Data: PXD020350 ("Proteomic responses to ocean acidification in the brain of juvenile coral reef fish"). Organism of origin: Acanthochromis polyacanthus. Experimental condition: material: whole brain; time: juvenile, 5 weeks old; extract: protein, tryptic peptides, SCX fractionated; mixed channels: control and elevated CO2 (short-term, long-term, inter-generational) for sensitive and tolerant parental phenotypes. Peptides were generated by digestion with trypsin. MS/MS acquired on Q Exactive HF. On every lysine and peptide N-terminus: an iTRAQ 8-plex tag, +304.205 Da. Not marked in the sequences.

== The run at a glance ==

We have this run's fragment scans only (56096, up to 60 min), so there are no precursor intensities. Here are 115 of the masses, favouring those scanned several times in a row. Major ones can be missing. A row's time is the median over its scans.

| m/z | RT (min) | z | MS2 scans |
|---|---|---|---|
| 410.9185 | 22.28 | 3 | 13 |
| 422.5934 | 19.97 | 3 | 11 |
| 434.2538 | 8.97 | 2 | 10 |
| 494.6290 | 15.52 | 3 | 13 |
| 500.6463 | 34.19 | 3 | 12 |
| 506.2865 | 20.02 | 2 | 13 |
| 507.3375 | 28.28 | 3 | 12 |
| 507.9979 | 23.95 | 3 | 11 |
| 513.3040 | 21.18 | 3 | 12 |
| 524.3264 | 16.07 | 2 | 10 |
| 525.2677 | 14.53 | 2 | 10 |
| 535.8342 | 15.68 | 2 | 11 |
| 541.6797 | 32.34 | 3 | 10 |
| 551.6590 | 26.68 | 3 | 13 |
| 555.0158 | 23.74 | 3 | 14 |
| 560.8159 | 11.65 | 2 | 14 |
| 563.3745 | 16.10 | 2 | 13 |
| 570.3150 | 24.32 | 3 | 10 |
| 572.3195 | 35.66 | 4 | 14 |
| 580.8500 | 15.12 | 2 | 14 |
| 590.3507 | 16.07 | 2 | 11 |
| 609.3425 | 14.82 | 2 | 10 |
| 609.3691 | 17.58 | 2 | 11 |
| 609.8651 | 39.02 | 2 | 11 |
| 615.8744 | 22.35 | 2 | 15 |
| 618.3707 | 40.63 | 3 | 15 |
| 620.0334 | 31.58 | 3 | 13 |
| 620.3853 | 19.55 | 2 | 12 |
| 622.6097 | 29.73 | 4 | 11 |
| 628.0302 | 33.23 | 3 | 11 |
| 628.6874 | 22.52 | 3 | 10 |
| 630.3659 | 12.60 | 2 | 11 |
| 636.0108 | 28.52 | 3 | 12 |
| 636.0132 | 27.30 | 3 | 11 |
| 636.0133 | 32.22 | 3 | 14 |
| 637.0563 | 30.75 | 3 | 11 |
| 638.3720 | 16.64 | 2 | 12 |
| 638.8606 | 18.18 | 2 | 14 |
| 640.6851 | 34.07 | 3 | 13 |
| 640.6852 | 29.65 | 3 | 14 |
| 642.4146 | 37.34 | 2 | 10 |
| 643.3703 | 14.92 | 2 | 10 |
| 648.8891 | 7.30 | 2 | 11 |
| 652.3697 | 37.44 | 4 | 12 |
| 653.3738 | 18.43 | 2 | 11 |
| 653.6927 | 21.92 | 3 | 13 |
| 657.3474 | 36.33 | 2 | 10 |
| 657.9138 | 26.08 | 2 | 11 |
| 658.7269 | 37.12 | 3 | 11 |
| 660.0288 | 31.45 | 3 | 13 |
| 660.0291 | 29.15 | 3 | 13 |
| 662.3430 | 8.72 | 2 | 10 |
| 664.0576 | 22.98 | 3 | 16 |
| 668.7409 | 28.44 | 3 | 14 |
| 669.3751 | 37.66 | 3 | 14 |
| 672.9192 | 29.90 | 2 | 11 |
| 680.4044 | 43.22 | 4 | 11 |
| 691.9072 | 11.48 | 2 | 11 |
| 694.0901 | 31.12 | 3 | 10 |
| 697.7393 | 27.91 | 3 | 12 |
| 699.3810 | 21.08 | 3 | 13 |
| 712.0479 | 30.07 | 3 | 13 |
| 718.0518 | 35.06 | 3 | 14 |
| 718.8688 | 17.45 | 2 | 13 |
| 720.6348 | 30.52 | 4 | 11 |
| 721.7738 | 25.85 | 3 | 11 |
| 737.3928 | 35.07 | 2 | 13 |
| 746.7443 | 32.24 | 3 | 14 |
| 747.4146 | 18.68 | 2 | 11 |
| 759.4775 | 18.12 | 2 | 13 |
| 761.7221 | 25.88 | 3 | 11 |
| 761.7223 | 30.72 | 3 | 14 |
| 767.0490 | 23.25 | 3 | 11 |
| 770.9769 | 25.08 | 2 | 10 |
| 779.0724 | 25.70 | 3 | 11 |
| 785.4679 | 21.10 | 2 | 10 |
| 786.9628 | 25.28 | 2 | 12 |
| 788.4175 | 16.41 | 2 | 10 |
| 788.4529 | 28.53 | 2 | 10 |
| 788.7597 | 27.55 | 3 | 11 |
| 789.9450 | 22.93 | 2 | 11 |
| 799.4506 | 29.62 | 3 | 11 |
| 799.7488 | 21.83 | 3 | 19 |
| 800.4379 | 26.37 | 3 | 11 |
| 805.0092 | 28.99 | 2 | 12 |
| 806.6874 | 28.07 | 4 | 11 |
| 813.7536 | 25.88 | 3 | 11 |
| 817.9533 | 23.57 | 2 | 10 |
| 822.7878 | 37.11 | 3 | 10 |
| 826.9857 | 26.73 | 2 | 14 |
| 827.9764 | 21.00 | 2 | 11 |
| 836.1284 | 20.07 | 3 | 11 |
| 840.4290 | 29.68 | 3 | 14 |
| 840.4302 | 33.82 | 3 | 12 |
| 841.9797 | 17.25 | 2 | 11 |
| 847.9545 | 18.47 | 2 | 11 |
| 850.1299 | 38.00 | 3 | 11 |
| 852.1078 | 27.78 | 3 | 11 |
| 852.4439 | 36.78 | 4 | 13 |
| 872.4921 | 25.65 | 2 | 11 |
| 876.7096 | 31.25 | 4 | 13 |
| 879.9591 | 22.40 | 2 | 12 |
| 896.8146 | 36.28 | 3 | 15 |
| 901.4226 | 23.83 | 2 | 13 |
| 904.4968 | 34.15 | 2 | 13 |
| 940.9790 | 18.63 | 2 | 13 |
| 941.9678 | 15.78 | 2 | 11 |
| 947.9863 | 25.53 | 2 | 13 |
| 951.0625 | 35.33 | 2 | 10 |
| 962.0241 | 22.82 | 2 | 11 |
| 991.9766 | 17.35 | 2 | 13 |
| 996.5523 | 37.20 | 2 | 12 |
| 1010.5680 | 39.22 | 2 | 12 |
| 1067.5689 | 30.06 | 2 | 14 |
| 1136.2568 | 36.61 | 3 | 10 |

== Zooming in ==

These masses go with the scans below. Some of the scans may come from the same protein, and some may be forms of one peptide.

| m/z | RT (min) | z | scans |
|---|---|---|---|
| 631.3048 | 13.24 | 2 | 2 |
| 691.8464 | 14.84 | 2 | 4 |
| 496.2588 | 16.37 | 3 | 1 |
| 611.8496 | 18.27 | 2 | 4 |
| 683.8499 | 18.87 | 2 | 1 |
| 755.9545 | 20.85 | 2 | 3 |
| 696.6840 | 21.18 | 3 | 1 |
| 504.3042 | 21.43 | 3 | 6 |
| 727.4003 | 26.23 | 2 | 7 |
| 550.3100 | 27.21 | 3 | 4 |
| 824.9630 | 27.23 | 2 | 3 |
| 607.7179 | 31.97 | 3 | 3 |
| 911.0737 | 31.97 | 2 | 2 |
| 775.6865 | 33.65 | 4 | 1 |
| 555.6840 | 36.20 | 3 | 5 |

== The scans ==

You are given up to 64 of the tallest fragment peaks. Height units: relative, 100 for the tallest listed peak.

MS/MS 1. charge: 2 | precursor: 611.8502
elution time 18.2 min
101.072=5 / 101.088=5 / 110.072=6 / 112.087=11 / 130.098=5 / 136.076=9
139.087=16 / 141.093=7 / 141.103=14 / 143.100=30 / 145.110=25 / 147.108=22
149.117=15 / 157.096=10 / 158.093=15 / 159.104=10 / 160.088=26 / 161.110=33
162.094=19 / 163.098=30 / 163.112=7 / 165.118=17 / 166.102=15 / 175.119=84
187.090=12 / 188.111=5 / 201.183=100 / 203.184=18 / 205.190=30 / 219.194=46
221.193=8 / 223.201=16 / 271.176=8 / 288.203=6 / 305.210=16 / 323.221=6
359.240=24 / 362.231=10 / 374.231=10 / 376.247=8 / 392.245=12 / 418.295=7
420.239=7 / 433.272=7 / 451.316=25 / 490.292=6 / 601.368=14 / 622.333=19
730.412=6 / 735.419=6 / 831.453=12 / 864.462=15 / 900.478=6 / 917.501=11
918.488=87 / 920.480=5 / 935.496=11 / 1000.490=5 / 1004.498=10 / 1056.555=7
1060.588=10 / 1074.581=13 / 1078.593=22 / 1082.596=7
Hits:
1. STEIEALR (confidence 99%)
From: Neuronal intermediate filament family member 2 (A0A3Q1G6P4)
Fragment ions: 112.087 [immonium R-NH3], 158.093 [y1-NH3+], 175.119 [y1+], 271.176 [y2-NH3+], 288.203 [y2+], 305.210 [tag ion], 359.240 [y3+], 392.245 [b1+], 601.368 [y5+], 622.333 [b3+], 730.412 [y6+], 735.419 [b4+], 831.453 [y7+], 864.462 [b5+], 935.496 [b6+]

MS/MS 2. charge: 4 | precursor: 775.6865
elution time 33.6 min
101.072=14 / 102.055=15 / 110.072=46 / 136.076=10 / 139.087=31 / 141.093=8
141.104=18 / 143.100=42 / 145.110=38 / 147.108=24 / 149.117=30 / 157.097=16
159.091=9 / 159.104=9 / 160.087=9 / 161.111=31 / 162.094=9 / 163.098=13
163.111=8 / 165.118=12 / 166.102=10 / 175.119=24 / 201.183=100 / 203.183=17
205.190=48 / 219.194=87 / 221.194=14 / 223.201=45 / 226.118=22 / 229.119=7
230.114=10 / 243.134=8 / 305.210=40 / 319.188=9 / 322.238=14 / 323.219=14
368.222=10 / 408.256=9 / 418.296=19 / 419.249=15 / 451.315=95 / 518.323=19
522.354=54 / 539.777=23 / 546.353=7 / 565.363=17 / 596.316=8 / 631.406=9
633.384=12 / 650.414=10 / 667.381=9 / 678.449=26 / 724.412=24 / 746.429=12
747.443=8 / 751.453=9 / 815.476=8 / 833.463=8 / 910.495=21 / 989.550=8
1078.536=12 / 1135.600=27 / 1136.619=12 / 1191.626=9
Hits:
1. NVIDSLNKQLEDLEETQAK (confidence 99%)
From: Neuronal intermediate filament family member 2 (A0A3Q1G6P4)
Fragment ions: 101.072 [immonium Q], 102.055 [immonium E], 305.210 [tag ion], 419.249 [b1+], 451.315 [y1+], 518.323 [b2+], 522.354 [y2+], 631.406 [b3+], 633.384 [y3-NH3+], 650.414 [y3+], 746.429 [b4+], 751.453 [y4+], 833.463 [b5+], 989.550 [b12++]

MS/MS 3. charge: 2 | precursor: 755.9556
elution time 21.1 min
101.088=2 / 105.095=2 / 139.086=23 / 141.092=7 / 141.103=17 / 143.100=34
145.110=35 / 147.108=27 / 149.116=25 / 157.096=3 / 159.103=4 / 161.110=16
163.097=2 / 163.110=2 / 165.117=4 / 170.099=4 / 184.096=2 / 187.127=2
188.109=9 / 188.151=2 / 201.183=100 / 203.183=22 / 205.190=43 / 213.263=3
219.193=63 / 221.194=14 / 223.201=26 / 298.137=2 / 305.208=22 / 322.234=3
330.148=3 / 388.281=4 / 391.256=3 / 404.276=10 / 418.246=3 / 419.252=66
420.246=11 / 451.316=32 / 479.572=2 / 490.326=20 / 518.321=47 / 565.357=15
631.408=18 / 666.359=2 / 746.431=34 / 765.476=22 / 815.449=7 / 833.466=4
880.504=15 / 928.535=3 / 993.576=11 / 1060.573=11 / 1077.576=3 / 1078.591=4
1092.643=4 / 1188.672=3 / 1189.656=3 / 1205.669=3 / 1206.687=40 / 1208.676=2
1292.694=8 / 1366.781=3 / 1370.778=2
Compared with scan 2, the neutral mass is about 1588.82 Da lighter. The peaks in common include that scan's b1+, b2+, b3+, b4+, b5+ and y1+.
Hits:
1. NVIDSLNK (confidence 99%)
From: Neuronal intermediate filament family member 2 (A0A3Q1G6P4)
Fragment ions: 305.208 [tag ion], 391.256 [a1+], 419.252 [b1+], 451.316 [y1+], 490.326 [a2+], 518.321 [b2+], 565.357 [y2+], 631.408 [b3+], 746.431 [b4+], 765.476 [y4+], 815.449 [b5-H2O+], 833.466 [b5+], 880.504 [y5+], 928.535 [b6-H2O+], 993.576 [y6+], 1060.573 [b7+], 1092.643 [y7+]

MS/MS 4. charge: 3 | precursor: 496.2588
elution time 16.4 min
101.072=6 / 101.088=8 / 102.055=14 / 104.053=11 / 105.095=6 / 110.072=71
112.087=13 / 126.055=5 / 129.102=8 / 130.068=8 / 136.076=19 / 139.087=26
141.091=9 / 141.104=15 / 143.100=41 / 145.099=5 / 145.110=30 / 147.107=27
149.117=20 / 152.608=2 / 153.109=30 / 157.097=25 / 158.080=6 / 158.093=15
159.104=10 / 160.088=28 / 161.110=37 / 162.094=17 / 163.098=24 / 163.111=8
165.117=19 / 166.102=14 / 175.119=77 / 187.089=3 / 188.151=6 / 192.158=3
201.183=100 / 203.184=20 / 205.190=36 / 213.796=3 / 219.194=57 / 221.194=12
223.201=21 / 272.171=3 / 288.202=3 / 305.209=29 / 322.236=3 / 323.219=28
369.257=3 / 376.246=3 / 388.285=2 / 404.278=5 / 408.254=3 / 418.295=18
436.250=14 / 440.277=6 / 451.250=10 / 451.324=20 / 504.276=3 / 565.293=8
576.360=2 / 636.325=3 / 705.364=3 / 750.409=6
Hits:
1. MEAERDYLR (confidence 55%)
From: Neuronal intermediate filament family member 2 (A0A3Q1G6P4), if the peptide is right
Fragment ions: 102.055 [immonium E], 104.053 [immonium M], 112.087 [immonium R-NH3], 136.076 [immonium Y], 158.093 [y1-NH3+], 175.119 [y1+], 288.202 [y2+], 305.209 [tag ion], 408.254 [a1+], 436.250 [b1+], 565.293 [b2+], 636.325 [b3+], 705.364 [y5-NH3+]

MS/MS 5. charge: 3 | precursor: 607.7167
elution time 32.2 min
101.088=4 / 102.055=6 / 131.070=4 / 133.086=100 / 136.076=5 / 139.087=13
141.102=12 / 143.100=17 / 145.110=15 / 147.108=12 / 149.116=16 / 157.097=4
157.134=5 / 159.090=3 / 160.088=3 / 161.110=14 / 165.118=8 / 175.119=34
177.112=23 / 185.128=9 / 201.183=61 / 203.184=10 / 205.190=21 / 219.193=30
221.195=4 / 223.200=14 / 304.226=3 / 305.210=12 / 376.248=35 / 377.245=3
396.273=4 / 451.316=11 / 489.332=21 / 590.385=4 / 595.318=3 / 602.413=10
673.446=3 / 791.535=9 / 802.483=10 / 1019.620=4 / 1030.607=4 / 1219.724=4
Hits:
1. ALLAELDALKR (confidence 99%)
From: Neuronal intermediate filament family member 2 (A0A3Q1G6P4)
Fragment ions: 102.055 [immonium E], 175.119 [y1+], 305.210 [tag ion], 376.248 [b1+], 396.273 [y4++], 489.332 [b2+], 590.385 [y2-NH3+], 602.413 [b3+], 673.446 [b4+], 791.535 [y4+], 802.483 [b5+], 1030.607 [b7+], 1219.724 [y8+]

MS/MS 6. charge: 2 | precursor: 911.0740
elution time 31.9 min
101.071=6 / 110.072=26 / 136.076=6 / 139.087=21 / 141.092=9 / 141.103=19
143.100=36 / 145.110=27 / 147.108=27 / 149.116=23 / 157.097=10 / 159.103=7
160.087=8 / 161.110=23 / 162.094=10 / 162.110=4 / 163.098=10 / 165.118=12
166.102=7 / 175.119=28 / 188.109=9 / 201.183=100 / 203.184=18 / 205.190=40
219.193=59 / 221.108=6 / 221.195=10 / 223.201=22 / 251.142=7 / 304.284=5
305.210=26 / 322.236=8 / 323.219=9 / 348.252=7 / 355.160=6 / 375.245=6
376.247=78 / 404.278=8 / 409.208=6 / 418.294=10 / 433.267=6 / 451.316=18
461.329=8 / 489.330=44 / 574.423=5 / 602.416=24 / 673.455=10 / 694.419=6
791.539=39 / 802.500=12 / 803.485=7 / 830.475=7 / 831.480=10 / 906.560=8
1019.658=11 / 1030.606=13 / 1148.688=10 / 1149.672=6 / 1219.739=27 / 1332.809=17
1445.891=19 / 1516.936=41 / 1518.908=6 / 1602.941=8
Same neutral mass as scan 5, at another charge and at about the same time. Recurring here: that scan's b2+, b3+, b4+, b5+, b7+, y1+, y4+ and y8+.
Hits:
1. ALLAELDALKR (confidence 99%)
From: Neuronal intermediate filament family member 2 (A0A3Q1G6P4)
Fragment ions: 175.119 [y1+], 305.210 [tag ion], 348.252 [a1+], 376.247 [b1+], 489.330 [b2+], 574.423 [a3+], 602.416 [b3+], 673.455 [b4+], 791.539 [y4+], 802.500 [b5+], 906.560 [y5+], 1019.658 [y6+], 1030.606 [b7+], 1148.688 [y7+], 1219.739 [y8+], 1332.809 [y9+], 1445.891 [y10+]

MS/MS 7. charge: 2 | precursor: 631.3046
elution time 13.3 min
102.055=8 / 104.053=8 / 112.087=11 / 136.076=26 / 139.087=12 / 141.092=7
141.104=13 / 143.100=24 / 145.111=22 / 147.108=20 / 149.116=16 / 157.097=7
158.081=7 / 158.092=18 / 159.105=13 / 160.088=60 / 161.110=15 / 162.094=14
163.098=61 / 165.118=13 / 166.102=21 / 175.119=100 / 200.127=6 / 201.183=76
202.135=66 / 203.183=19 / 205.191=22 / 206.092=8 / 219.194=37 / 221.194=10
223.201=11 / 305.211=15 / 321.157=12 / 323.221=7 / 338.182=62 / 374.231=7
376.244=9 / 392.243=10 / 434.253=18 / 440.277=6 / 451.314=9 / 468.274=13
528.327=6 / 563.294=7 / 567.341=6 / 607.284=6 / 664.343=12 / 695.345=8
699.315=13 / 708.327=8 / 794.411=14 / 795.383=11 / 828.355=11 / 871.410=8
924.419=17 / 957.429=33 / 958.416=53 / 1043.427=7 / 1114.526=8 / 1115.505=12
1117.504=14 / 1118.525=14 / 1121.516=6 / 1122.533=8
Hits:
1. EETMEYR (confidence 99%)
From: Neuronal intermediate filament family member 2 (A0A3Q1G6P4)
Fragment ions: 102.055 [immonium E], 104.053 [immonium M], 112.087 [immonium R-NH3], 136.076 [immonium Y], 158.092 [y1-NH3+], 175.119 [y1+], 305.211 [tag ion], 321.157 [y2-NH3+], 338.182 [y2+], 434.253 [b1+], 563.294 [b2+], 664.343 [b3+], 699.315 [y5+], 795.383 [b4+], 828.355 [y6+], 924.419 [b5+]

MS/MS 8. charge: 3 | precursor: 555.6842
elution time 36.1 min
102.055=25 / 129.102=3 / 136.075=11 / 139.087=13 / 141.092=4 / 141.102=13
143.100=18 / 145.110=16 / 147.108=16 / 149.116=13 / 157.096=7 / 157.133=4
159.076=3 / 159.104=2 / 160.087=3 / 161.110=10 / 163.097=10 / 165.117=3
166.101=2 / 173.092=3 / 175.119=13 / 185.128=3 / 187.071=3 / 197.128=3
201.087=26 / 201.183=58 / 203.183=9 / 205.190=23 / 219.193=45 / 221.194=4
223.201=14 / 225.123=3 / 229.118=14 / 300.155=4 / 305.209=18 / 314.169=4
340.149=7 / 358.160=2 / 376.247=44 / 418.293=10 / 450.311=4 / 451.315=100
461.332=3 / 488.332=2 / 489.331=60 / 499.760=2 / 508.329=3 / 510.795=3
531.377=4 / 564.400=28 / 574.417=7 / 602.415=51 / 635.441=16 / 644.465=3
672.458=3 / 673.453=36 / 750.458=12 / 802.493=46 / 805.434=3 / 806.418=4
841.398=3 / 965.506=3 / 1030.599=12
Compared with scan 5, this peptide measures about 156.10 Da lighter. Recurring here: that scan's b1+, b2+, b3+, b4+, b5+ and b7+. Shifted by that mass: that scan's y4+ to 635.441 (y3+ here).
Hits:
1. ALLAELDALK (confidence 99%)
From: Neuronal intermediate filament family member 2 (A0A3Q1G6P4)
Fragment ions: 102.055 [immonium E], 157.133 [LA-CO internal], 159.076 [DA-CO internal], 173.092 [AE-CO internal], 185.128 [LA internal], 187.071 [DA internal], 201.087 [AE internal], 229.118 [LD internal], 300.155 [LDA internal], 305.209 [tag ion], 314.169 [LAE internal], 340.149 [ELD-H2O internal], 358.160 [ELD internal], 376.247 [b1+], 451.315 [y1+], 461.332 [a2+], 489.331 [b2+], 564.400 [y2+], 574.417 [a3+], 602.415 [b3+], 635.441 [y3+], 673.453 [b4+], 750.458 [y4+], 802.493 [b5+], 1030.599 [b7+]

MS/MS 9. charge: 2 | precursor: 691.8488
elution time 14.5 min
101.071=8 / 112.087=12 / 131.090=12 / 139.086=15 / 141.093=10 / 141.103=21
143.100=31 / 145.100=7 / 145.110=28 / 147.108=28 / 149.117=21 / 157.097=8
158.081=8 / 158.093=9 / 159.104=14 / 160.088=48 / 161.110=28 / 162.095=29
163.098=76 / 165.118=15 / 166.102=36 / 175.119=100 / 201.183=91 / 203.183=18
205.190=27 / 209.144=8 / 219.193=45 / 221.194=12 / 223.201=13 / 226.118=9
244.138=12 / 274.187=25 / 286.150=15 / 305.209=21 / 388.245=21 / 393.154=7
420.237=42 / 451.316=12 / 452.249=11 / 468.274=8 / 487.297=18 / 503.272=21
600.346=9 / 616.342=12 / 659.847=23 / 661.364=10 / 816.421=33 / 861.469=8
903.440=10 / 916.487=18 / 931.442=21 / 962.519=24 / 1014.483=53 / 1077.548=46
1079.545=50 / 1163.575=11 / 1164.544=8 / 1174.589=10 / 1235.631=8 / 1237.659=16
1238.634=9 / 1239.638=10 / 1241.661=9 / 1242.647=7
Hits:
1. M[Oxidation]DAEEALQR (confidence 99%)
From: Neuronal intermediate filament family member 2 (A0A3Q1G6P4)
Fragment ions: 101.071 [immonium Q], 112.087 [immonium R-NH3], 158.093 [y1-NH3+], 175.119 [y1+], 286.150 [y2-NH3+], 452.249 [b1+], 487.297 [y4+], 616.342 [y5+], 659.847 [precursor-CH4SO++], 816.421 [y7+], 903.440 [b6-CH4SO+], 931.442 [y8+]

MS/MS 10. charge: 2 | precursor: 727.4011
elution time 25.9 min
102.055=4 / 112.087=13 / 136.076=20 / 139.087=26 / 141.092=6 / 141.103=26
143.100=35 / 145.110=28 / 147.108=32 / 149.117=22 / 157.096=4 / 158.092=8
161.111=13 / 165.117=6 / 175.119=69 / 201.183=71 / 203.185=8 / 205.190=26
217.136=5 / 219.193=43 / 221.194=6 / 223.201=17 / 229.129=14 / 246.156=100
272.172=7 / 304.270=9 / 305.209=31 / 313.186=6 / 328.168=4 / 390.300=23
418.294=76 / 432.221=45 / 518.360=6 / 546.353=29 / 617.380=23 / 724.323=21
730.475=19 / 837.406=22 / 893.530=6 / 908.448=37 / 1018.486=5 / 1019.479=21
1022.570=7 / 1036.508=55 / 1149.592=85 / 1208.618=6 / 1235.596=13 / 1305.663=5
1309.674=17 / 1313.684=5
Hits:
1. LQALYEGEAR (confidence 99%)
From: Neuronal intermediate filament family member 2 (A0A3Q1G6P4)
Fragment ions: 102.055 [immonium E], 112.087 [immonium R-NH3], 136.076 [immonium Y], 158.092 [y1-NH3+], 175.119 [y1+], 229.129 [y2-NH3+], 246.156 [y2+], 305.209 [tag ion], 313.186 [QAL internal], 390.300 [a1+], 418.294 [b1+], 432.221 [y4+], 518.360 [a2+], 546.353 [b2+], 724.323 [y6+], 730.475 [b4+], 837.406 [y7+], 893.530 [b5+], 908.448 [y8+], 1018.486 [y9-H2O+], 1019.479 [y9-NH3+], 1022.570 [b6+], 1036.508 [y9+]

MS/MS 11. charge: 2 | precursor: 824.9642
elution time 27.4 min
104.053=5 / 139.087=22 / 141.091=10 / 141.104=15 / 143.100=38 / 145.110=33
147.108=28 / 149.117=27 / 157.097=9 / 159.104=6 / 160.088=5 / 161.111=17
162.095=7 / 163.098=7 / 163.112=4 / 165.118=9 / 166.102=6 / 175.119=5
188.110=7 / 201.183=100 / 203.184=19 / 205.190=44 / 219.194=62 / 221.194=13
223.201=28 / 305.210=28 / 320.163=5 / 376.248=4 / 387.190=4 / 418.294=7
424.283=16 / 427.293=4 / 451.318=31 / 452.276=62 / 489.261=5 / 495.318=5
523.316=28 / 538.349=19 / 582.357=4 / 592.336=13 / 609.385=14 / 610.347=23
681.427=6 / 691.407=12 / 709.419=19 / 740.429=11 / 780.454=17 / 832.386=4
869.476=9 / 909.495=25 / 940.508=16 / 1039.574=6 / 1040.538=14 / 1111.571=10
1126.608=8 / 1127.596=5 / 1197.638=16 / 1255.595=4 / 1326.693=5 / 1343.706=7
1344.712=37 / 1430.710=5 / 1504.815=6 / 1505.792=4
Hits:
1. FASVAEMASK (confidence 99%)
From: Neuronal intermediate filament family member 2 (A0A3Q1G6P4)
Fragment ions: 104.053 [immonium M], 305.210 [tag ion], 387.190 [SVAE internal], 424.283 [a1+], 451.318 [y1+], 452.276 [b1+], 495.318 [a2+], 523.316 [b2+], 538.349 [y2+], 582.357 [a3+], 592.336 [b3-H2O+], 609.385 [y3+], 610.347 [b3+], 681.427 [a4+], 691.407 [b4-H2O+], 709.419 [b4+], 740.429 [y4+], 780.454 [b5+], 869.476 [y5+], 909.495 [b6+], 940.508 [y6+], 1039.574 [y7+], 1040.538 [b7+], 1111.571 [b8+], 1126.608 [y8+], 1197.638 [y9+]

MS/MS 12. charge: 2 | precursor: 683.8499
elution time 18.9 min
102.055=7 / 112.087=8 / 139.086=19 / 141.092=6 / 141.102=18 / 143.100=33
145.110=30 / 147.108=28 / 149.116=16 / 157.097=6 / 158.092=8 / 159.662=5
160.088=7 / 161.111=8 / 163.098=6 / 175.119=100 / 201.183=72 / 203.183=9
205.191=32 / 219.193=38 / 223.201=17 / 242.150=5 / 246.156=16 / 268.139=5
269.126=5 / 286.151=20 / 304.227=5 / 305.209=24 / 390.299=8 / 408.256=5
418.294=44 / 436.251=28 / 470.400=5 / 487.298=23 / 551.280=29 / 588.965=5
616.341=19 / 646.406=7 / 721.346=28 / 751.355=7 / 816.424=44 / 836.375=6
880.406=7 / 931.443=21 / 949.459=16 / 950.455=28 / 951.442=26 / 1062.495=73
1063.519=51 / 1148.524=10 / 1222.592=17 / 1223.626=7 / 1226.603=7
Against scan 9, the neutral mass is about 16.00 Da lighter. Recurring here: scan 9's y1+, y4+, y5+, y7+ and y8+. Shifted by that mass: scan 9's b1+ to 436.251.
Hits:
1. MDAEEALQR (confidence 99%)
From: Neuronal intermediate filament family member 2 (A0A3Q1G6P4)
Fragment ions: 102.055 [immonium E], 112.087 [immonium R-NH3], 158.092 [y1-NH3+], 175.119 [y1+], 286.151 [y2-NH3+], 408.256 [a1+], 436.251 [b1+], 487.298 [y4+], 551.280 [b2+], 616.341 [y5+], 751.355 [b4+], 816.424 [y7+], 880.406 [b5+], 931.443 [y8+], 951.442 [b6+]

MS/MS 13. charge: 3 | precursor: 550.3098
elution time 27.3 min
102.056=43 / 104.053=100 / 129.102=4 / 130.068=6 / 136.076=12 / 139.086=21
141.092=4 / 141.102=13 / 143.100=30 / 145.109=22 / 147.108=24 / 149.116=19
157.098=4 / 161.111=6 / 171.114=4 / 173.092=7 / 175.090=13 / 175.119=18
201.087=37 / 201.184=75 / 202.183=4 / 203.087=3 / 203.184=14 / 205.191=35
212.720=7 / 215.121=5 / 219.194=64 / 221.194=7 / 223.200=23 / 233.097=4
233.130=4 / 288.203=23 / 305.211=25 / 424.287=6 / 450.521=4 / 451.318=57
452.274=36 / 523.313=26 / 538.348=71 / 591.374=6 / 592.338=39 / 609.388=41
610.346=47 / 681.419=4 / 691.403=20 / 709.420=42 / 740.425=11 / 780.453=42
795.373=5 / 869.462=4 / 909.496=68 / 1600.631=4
Same neutral mass as scan 11, in a different charge state and at about the same time. The peaks in common include that scan's b4+, b5+, b6+, y1+, y2+, y3+, y4+ and y5+.
Hits:
1. FASVAEMASK (confidence 99%)
From: Neuronal intermediate filament family member 2 (A0A3Q1G6P4)
Fragment ions: 102.056 [immonium E], 104.053 [immonium M], 171.114 [VA internal], 173.092 [AE-CO internal], 201.087 [AE internal], 305.211 [tag ion], 424.287 [a1+], 451.318 [y1+], 452.274 [b1+], 523.313 [b2+], 538.348 [y2+], 591.374 [y3-H2O+], 592.338 [b3-H2O+], 609.388 [y3+], 610.346 [b3+], 681.419 [a4+], 691.403 [b4-H2O+], 709.420 [b4+], 740.425 [y4+], 780.453 [b5+], 869.462 [y5+], 909.496 [b6+]

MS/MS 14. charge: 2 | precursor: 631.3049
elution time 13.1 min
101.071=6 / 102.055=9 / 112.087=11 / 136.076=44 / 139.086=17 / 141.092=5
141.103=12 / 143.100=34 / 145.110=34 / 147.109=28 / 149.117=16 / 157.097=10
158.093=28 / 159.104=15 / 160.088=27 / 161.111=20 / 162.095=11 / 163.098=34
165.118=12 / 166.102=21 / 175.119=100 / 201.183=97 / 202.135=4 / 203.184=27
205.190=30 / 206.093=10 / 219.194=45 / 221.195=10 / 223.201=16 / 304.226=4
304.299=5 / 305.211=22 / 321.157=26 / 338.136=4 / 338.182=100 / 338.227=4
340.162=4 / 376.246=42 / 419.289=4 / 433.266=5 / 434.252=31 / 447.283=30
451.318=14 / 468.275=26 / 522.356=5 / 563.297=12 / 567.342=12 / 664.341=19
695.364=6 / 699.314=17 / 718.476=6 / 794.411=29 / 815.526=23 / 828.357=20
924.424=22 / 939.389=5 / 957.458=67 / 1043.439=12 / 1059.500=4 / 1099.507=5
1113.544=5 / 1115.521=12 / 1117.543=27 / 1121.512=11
Same precursor as scan 7 and at about the same time. Recurring here: that scan's b1+, b2+, b3+, b5+, y1+, y2+, y5+ and y6+.
Hits:
1. EETMEYR (confidence 99%)
From: Neuronal intermediate filament family member 2 (A0A3Q1G6P4)
Fragment ions: 102.055 [immonium E], 112.087 [immonium R-NH3], 136.076 [immonium Y], 158.093 [y1-NH3+], 175.119 [y1+], 305.211 [tag ion], 321.157 [y2-NH3+], 338.182 [y2+], 434.252 [b1+], 563.297 [b2+], 664.341 [b3+], 699.314 [y5+], 828.357 [y6+], 924.424 [b5+]

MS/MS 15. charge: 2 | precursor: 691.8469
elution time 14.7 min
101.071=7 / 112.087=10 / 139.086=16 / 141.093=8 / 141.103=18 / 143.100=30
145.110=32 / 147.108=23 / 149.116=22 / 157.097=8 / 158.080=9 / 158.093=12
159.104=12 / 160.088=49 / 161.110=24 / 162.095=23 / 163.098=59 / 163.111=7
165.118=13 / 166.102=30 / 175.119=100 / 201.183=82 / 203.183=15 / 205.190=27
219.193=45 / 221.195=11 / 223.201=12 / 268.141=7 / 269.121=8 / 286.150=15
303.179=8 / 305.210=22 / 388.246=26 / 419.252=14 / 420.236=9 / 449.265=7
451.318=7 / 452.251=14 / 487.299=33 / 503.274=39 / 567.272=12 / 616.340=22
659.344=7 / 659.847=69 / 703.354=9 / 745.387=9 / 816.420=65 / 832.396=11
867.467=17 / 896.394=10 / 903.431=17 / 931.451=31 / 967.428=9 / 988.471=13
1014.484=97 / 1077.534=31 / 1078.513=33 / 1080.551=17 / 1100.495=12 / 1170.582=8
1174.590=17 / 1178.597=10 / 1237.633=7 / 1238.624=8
Same precursor as scan 9 and at about the same time. The peaks in common include scan 9's b1+, y1+, y4+, y5+, y7+ and y8+.
Hits:
1. M[Oxidation]DAEEALQR (confidence 99%)
From: Neuronal intermediate filament family member 2 (A0A3Q1G6P4)
Fragment ions: 101.071 [immonium Q], 112.087 [immonium R-NH3], 158.093 [y1-NH3+], 175.119 [y1+], 286.150 [y2-NH3+], 303.179 [y2+], 452.251 [b1+], 487.299 [y4+], 503.274 [b2-CH4SO+], 567.272 [b2+], 616.340 [y5+], 659.847 [precursor-CH4SO++], 703.354 [b4-CH4SO+], 745.387 [y6+], 816.420 [y7+], 832.396 [b5-CH4SO+], 896.394 [b5+], 903.431 [b6-CH4SO+], 931.451 [y8+], 967.428 [b6+]

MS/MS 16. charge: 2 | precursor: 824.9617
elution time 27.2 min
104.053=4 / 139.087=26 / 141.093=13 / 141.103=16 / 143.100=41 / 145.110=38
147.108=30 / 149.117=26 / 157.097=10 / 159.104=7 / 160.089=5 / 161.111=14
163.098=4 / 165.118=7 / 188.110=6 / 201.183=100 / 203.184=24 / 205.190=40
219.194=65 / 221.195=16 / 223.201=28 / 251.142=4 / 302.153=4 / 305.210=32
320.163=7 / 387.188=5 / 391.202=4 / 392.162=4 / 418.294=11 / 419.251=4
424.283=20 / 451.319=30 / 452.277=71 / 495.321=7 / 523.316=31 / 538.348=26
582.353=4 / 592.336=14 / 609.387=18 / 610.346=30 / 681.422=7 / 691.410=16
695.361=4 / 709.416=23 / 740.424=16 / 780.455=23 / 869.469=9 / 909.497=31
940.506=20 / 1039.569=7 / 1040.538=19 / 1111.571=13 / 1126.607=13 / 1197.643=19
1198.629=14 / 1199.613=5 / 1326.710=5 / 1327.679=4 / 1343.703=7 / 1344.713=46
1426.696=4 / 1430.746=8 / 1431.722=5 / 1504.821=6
The same neutral mass as scan 13, in a different charge state and at about the same time. The peaks in common include that scan's b4+, b5+, b6+, y1+, y2+, y3+, y4+ and y5+.
Hits:
1. FASVAEMASK (confidence 99%)
From: Neuronal intermediate filament family member 2 (A0A3Q1G6P4)
Fragment ions: 104.053 [immonium M], 305.210 [tag ion], 387.188 [SVAE internal], 424.283 [a1+], 451.319 [y1+], 452.277 [b1+], 495.321 [a2+], 523.316 [b2+], 538.348 [y2+], 582.353 [a3+], 592.336 [b3-H2O+], 609.387 [y3+], 610.346 [b3+], 681.422 [a4+], 691.410 [b4-H2O+], 709.416 [b4+], 740.424 [y4+], 780.455 [b5+], 869.469 [y5+], 909.497 [b6+], 940.506 [y6+], 1039.569 [y7+], 1040.538 [b7+], 1111.571 [b8+], 1126.607 [y8+], 1197.643 [y9+]

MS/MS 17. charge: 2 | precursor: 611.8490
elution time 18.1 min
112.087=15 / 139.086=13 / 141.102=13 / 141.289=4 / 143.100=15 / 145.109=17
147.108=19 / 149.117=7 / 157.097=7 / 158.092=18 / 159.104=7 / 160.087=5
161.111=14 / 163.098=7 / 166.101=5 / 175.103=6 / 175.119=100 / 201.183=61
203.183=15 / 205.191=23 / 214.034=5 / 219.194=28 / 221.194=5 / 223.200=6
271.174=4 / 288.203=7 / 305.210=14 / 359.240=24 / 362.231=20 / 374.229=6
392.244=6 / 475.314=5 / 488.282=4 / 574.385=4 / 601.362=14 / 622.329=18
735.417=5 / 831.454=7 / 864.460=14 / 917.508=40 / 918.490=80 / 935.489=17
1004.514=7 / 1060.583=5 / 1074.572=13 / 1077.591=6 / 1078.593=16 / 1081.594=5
The same precursor as scan 1 and at about the same time. Shared peaks include that scan's b4+, b5+, b6+, y1+, y2+, y3+, y5+ and y7+.
Hits:
1. STEIEALR (confidence 99%)
From: Neuronal intermediate filament family member 2 (A0A3Q1G6P4)
Fragment ions: 112.087 [immonium R-NH3], 158.092 [y1-NH3+], 175.119 [y1+], 271.174 [y2-NH3+], 288.203 [y2+], 305.210 [tag ion], 359.240 [y3+], 392.244 [b1+], 488.282 [y4+], 601.362 [y5+], 622.329 [b3+], 735.417 [b4+], 831.454 [y7+], 864.460 [b5+], 935.489 [b6+]

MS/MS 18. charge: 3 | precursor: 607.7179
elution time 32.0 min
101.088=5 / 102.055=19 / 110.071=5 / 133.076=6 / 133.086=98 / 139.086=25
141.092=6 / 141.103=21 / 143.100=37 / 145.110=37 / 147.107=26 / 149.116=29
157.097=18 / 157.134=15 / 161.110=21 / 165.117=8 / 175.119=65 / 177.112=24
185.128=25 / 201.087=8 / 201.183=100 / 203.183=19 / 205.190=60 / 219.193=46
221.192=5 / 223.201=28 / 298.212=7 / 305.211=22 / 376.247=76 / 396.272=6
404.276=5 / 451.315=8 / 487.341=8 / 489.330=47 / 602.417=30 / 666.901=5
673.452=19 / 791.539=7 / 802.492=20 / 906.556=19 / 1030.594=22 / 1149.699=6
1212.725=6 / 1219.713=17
Same neutral mass as scan 6, at another charge and at about the same time. Recurring here: that scan's b3+, b4+, b5+, b7+, y1+, y4+, y5+ and y8+.
Hits:
1. ALLAELDALKR (confidence 99%)
From: Neuronal intermediate filament family member 2 (A0A3Q1G6P4)
Fragment ions: 102.055 [immonium E], 175.119 [y1+], 298.212 [LLA internal], 305.211 [tag ion], 376.247 [b1+], 396.272 [y4++], 489.330 [b2+], 602.417 [b3+], 666.901 [y9++], 673.452 [b4+], 791.539 [y4+], 802.492 [b5+], 906.556 [y5+], 1030.594 [b7+], 1219.713 [y8+]

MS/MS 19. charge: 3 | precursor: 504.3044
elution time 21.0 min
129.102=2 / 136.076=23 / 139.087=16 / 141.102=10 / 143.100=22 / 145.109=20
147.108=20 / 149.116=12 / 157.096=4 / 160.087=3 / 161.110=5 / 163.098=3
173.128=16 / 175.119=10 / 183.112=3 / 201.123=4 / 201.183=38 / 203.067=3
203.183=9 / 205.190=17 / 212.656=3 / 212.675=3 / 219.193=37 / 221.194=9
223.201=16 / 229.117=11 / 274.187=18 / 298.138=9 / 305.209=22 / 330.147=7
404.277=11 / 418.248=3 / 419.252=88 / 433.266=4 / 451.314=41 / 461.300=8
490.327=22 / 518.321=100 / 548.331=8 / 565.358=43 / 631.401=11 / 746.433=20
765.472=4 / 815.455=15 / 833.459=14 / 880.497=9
Same neutral mass as scan 3, in a different charge state and at about the same time. Shared peaks include that scan's b2+, b3+, b4+, b5+, y1+, y2+, y4+ and y5+.
Hits:
1. NVIDSLNK (confidence 99%)
From: Neuronal intermediate filament family member 2 (A0A3Q1G6P4)
Fragment ions: 173.128 [SL-CO internal], 183.112 [SL-H2O internal], 201.123 [SL internal], 203.067 [DS internal], 229.117 [ID internal], 305.209 [tag ion], 419.252 [b1+], 451.314 [y1+], 490.327 [a2+], 518.321 [b2+], 548.331 [y2-NH3+], 565.358 [y2+], 631.401 [b3+], 746.433 [b4+], 765.472 [y4+], 815.455 [b5-H2O+], 833.459 [b5+], 880.497 [y5+]

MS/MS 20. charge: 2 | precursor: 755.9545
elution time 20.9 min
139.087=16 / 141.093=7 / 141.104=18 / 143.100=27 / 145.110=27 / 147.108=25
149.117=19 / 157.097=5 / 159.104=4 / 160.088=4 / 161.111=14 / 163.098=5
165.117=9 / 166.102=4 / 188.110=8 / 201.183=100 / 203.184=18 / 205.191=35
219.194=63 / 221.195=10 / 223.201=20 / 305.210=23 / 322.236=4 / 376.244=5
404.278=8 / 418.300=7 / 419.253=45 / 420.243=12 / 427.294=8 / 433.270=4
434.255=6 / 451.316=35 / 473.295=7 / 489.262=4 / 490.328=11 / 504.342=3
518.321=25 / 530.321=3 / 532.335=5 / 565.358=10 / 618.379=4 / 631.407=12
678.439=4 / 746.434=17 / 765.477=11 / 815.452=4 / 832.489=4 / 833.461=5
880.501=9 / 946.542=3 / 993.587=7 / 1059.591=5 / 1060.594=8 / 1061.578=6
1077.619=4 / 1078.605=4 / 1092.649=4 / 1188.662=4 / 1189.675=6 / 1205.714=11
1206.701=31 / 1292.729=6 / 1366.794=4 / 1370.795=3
Same precursor as scan 3 and at about the same time. Recurring here: scan 3's b5+, b7+, y1+, y2+, y4+, y5+, y6+ and y7+.
Hits:
1. NVIDSLNK (confidence 99%)
From: Neuronal intermediate filament family member 2 (A0A3Q1G6P4)
Fragment ions: 305.210 [tag ion], 419.253 [b1+], 451.316 [y1+], 490.328 [a2+], 518.321 [b2+], 565.358 [y2+], 631.407 [b3+], 678.439 [y3+], 746.434 [b4+], 765.477 [y4+], 815.452 [b5-H2O+], 833.461 [b5+], 880.501 [y5+], 946.542 [b6+], 993.587 [y6+], 1060.594 [b7+], 1092.649 [y7+]

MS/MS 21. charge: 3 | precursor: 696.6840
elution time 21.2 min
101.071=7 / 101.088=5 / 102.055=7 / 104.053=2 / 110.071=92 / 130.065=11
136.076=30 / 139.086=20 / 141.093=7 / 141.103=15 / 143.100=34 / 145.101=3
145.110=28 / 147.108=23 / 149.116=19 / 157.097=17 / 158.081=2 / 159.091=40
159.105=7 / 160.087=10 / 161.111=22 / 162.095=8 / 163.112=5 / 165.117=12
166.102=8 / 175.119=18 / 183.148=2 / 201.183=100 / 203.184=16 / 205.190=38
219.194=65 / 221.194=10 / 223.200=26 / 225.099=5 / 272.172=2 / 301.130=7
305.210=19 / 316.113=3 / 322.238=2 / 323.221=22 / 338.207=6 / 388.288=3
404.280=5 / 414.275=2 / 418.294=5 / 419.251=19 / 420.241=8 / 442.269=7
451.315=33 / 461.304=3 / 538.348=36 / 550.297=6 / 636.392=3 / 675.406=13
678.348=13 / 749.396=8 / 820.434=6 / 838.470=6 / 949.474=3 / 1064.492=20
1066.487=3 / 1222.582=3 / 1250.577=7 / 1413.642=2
Hits:
1. NMQAAEDWYHSK (confidence 99%)
From: Neuronal intermediate filament family member 2 (A0A3Q1G6P4)
Fragment ions: 101.071 [immonium Q], 102.055 [immonium E], 104.053 [immonium M], 110.071 [immonium H], 136.076 [immonium Y], 159.091 [immonium W], 305.210 [tag ion], 316.113 [AED internal], 338.207 [y3++], 419.251 [b1+], 451.315 [y1+], 538.348 [y2+], 550.297 [b2+], 675.406 [y3+], 678.348 [b3+], 749.396 [b4+], 820.434 [b5+], 838.470 [y4+], 949.474 [b6+], 1064.492 [b7+], 1222.582 [a8+], 1250.577 [b8+], 1413.642 [b9+]

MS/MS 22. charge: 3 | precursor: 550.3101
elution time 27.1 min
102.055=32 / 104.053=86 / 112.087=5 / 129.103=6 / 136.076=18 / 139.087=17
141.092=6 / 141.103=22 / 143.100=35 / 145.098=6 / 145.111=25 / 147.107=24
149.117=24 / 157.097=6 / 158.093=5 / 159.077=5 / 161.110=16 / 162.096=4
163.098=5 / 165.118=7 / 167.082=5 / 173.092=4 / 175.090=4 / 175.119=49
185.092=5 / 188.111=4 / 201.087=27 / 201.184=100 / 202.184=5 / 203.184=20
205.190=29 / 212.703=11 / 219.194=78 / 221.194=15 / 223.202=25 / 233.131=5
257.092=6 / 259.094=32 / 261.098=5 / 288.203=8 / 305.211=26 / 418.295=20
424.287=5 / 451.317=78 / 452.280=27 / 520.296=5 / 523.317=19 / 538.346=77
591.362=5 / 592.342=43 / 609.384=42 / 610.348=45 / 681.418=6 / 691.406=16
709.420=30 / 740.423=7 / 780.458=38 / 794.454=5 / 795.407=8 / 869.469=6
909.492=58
The same neutral mass as scan 16, in a different charge state and at about the same time. Recurring here: that scan's b4+, b5+, b6+, y1+, y2+, y3+, y4+ and y5+.
Hits:
1. FASVAEMASK (confidence 99%)
From: Neuronal intermediate filament family member 2 (A0A3Q1G6P4)
Fragment ions: 102.055 [immonium E], 104.053 [immonium M], 159.077 [AS internal], 173.092 [AE-CO internal], 201.087 [AE internal], 305.211 [tag ion], 424.287 [a1+], 451.317 [y1+], 452.280 [b1+], 520.296 [y7++], 523.317 [b2+], 538.346 [y2+], 592.342 [b3-H2O+], 609.384 [y3+], 610.348 [b3+], 681.418 [a4+], 691.406 [b4-H2O+], 709.420 [b4+], 740.423 [y4+], 780.458 [b5+], 869.469 [y5+], 909.492 [b6+]

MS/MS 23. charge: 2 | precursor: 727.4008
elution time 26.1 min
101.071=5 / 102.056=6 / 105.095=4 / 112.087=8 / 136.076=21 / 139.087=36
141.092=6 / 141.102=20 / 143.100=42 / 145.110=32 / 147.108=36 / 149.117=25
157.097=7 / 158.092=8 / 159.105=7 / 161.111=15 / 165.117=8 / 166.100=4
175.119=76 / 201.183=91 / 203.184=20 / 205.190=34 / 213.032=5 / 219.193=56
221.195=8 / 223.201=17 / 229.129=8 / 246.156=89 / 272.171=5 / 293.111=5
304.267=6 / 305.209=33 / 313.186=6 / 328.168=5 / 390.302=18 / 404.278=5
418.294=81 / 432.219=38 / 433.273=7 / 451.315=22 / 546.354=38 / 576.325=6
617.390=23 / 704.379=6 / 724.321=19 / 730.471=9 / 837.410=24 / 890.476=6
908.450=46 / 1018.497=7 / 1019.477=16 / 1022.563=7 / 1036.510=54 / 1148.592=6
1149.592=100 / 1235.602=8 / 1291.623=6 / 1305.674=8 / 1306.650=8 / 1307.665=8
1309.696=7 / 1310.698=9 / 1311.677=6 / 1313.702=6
Same precursor as scan 10 and at about the same time. Recurring here: scan 10's b6+, y1+, y2+, y4+, y6+, y7+, y8+ and y9+.
Hits:
1. LQALYEGEAR (confidence 99%)
From: Neuronal intermediate filament family member 2 (A0A3Q1G6P4)
Fragment ions: 101.071 [immonium Q], 102.056 [immonium E], 112.087 [immonium R-NH3], 136.076 [immonium Y], 158.092 [y1-NH3+], 175.119 [y1+], 229.129 [y2-NH3+], 246.156 [y2+], 293.111 [YE internal], 305.209 [tag ion], 313.186 [QAL internal], 390.302 [a1+], 418.294 [b1+], 432.219 [y4+], 546.354 [b2+], 617.390 [b3+], 724.321 [y6+], 730.471 [b4+], 837.410 [y7+], 908.450 [y8+], 1018.497 [y9-H2O+], 1019.477 [y9-NH3+], 1022.563 [b6+], 1036.510 [y9+]

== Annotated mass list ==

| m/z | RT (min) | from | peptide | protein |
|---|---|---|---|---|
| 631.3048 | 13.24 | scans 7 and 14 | EETMEYR | Neuronal intermediate filament family member 2 (A0A3Q1G6P4) |
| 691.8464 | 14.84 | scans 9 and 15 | M[Oxidation]DAEEALQR | Neuronal intermediate filament family member 2 (A0A3Q1G6P4) |
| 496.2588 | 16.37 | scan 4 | MEAERDYLR (uncertain) | Neuronal intermediate filament family member 2 (A0A3Q1G6P4), if the peptide is right |
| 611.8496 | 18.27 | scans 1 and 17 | STEIEALR | Neuronal intermediate filament family member 2 (A0A3Q1G6P4) |
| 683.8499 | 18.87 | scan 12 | MDAEEALQR | Neuronal intermediate filament family member 2 (A0A3Q1G6P4) |
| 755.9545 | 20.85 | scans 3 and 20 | NVIDSLNK | Neuronal intermediate filament family member 2 (A0A3Q1G6P4) |
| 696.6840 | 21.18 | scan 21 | NMQAAEDWYHSK | Neuronal intermediate filament family member 2 (A0A3Q1G6P4) |
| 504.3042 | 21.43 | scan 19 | NVIDSLNK | Neuronal intermediate filament family member 2 (A0A3Q1G6P4) |
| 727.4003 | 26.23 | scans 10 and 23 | LQALYEGEAR | Neuronal intermediate filament family member 2 (A0A3Q1G6P4) |
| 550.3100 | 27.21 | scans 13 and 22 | FASVAEMASK | Neuronal intermediate filament family member 2 (A0A3Q1G6P4) |
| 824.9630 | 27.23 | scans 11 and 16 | FASVAEMASK | Neuronal intermediate filament family member 2 (A0A3Q1G6P4) |
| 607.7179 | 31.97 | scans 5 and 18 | ALLAELDALKR | Neuronal intermediate filament family member 2 (A0A3Q1G6P4) |
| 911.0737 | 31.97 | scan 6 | ALLAELDALKR | Neuronal intermediate filament family member 2 (A0A3Q1G6P4) |
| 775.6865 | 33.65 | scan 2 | NVIDSLNKQLEDLEETQAK | Neuronal intermediate filament family member 2 (A0A3Q1G6P4) |
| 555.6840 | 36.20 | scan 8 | ALLAELDALK | Neuronal intermediate filament family member 2 (A0A3Q1G6P4) |

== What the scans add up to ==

- Scans 1, 2, 3, 5, 6, 7, 8, 9, 10, 11, 12, 13, 14, 15, 16, 17, 18, 19, 20, 21, 22 and 23: 10 peptides of Neuronal intermediate filament family member 2 (A0A3Q1G6P4). These scans cover residues 105-115, 123-132, 174-182, 260-281, 291-297 and 304-330 of its 397 residues. Scan 4 may belong here too.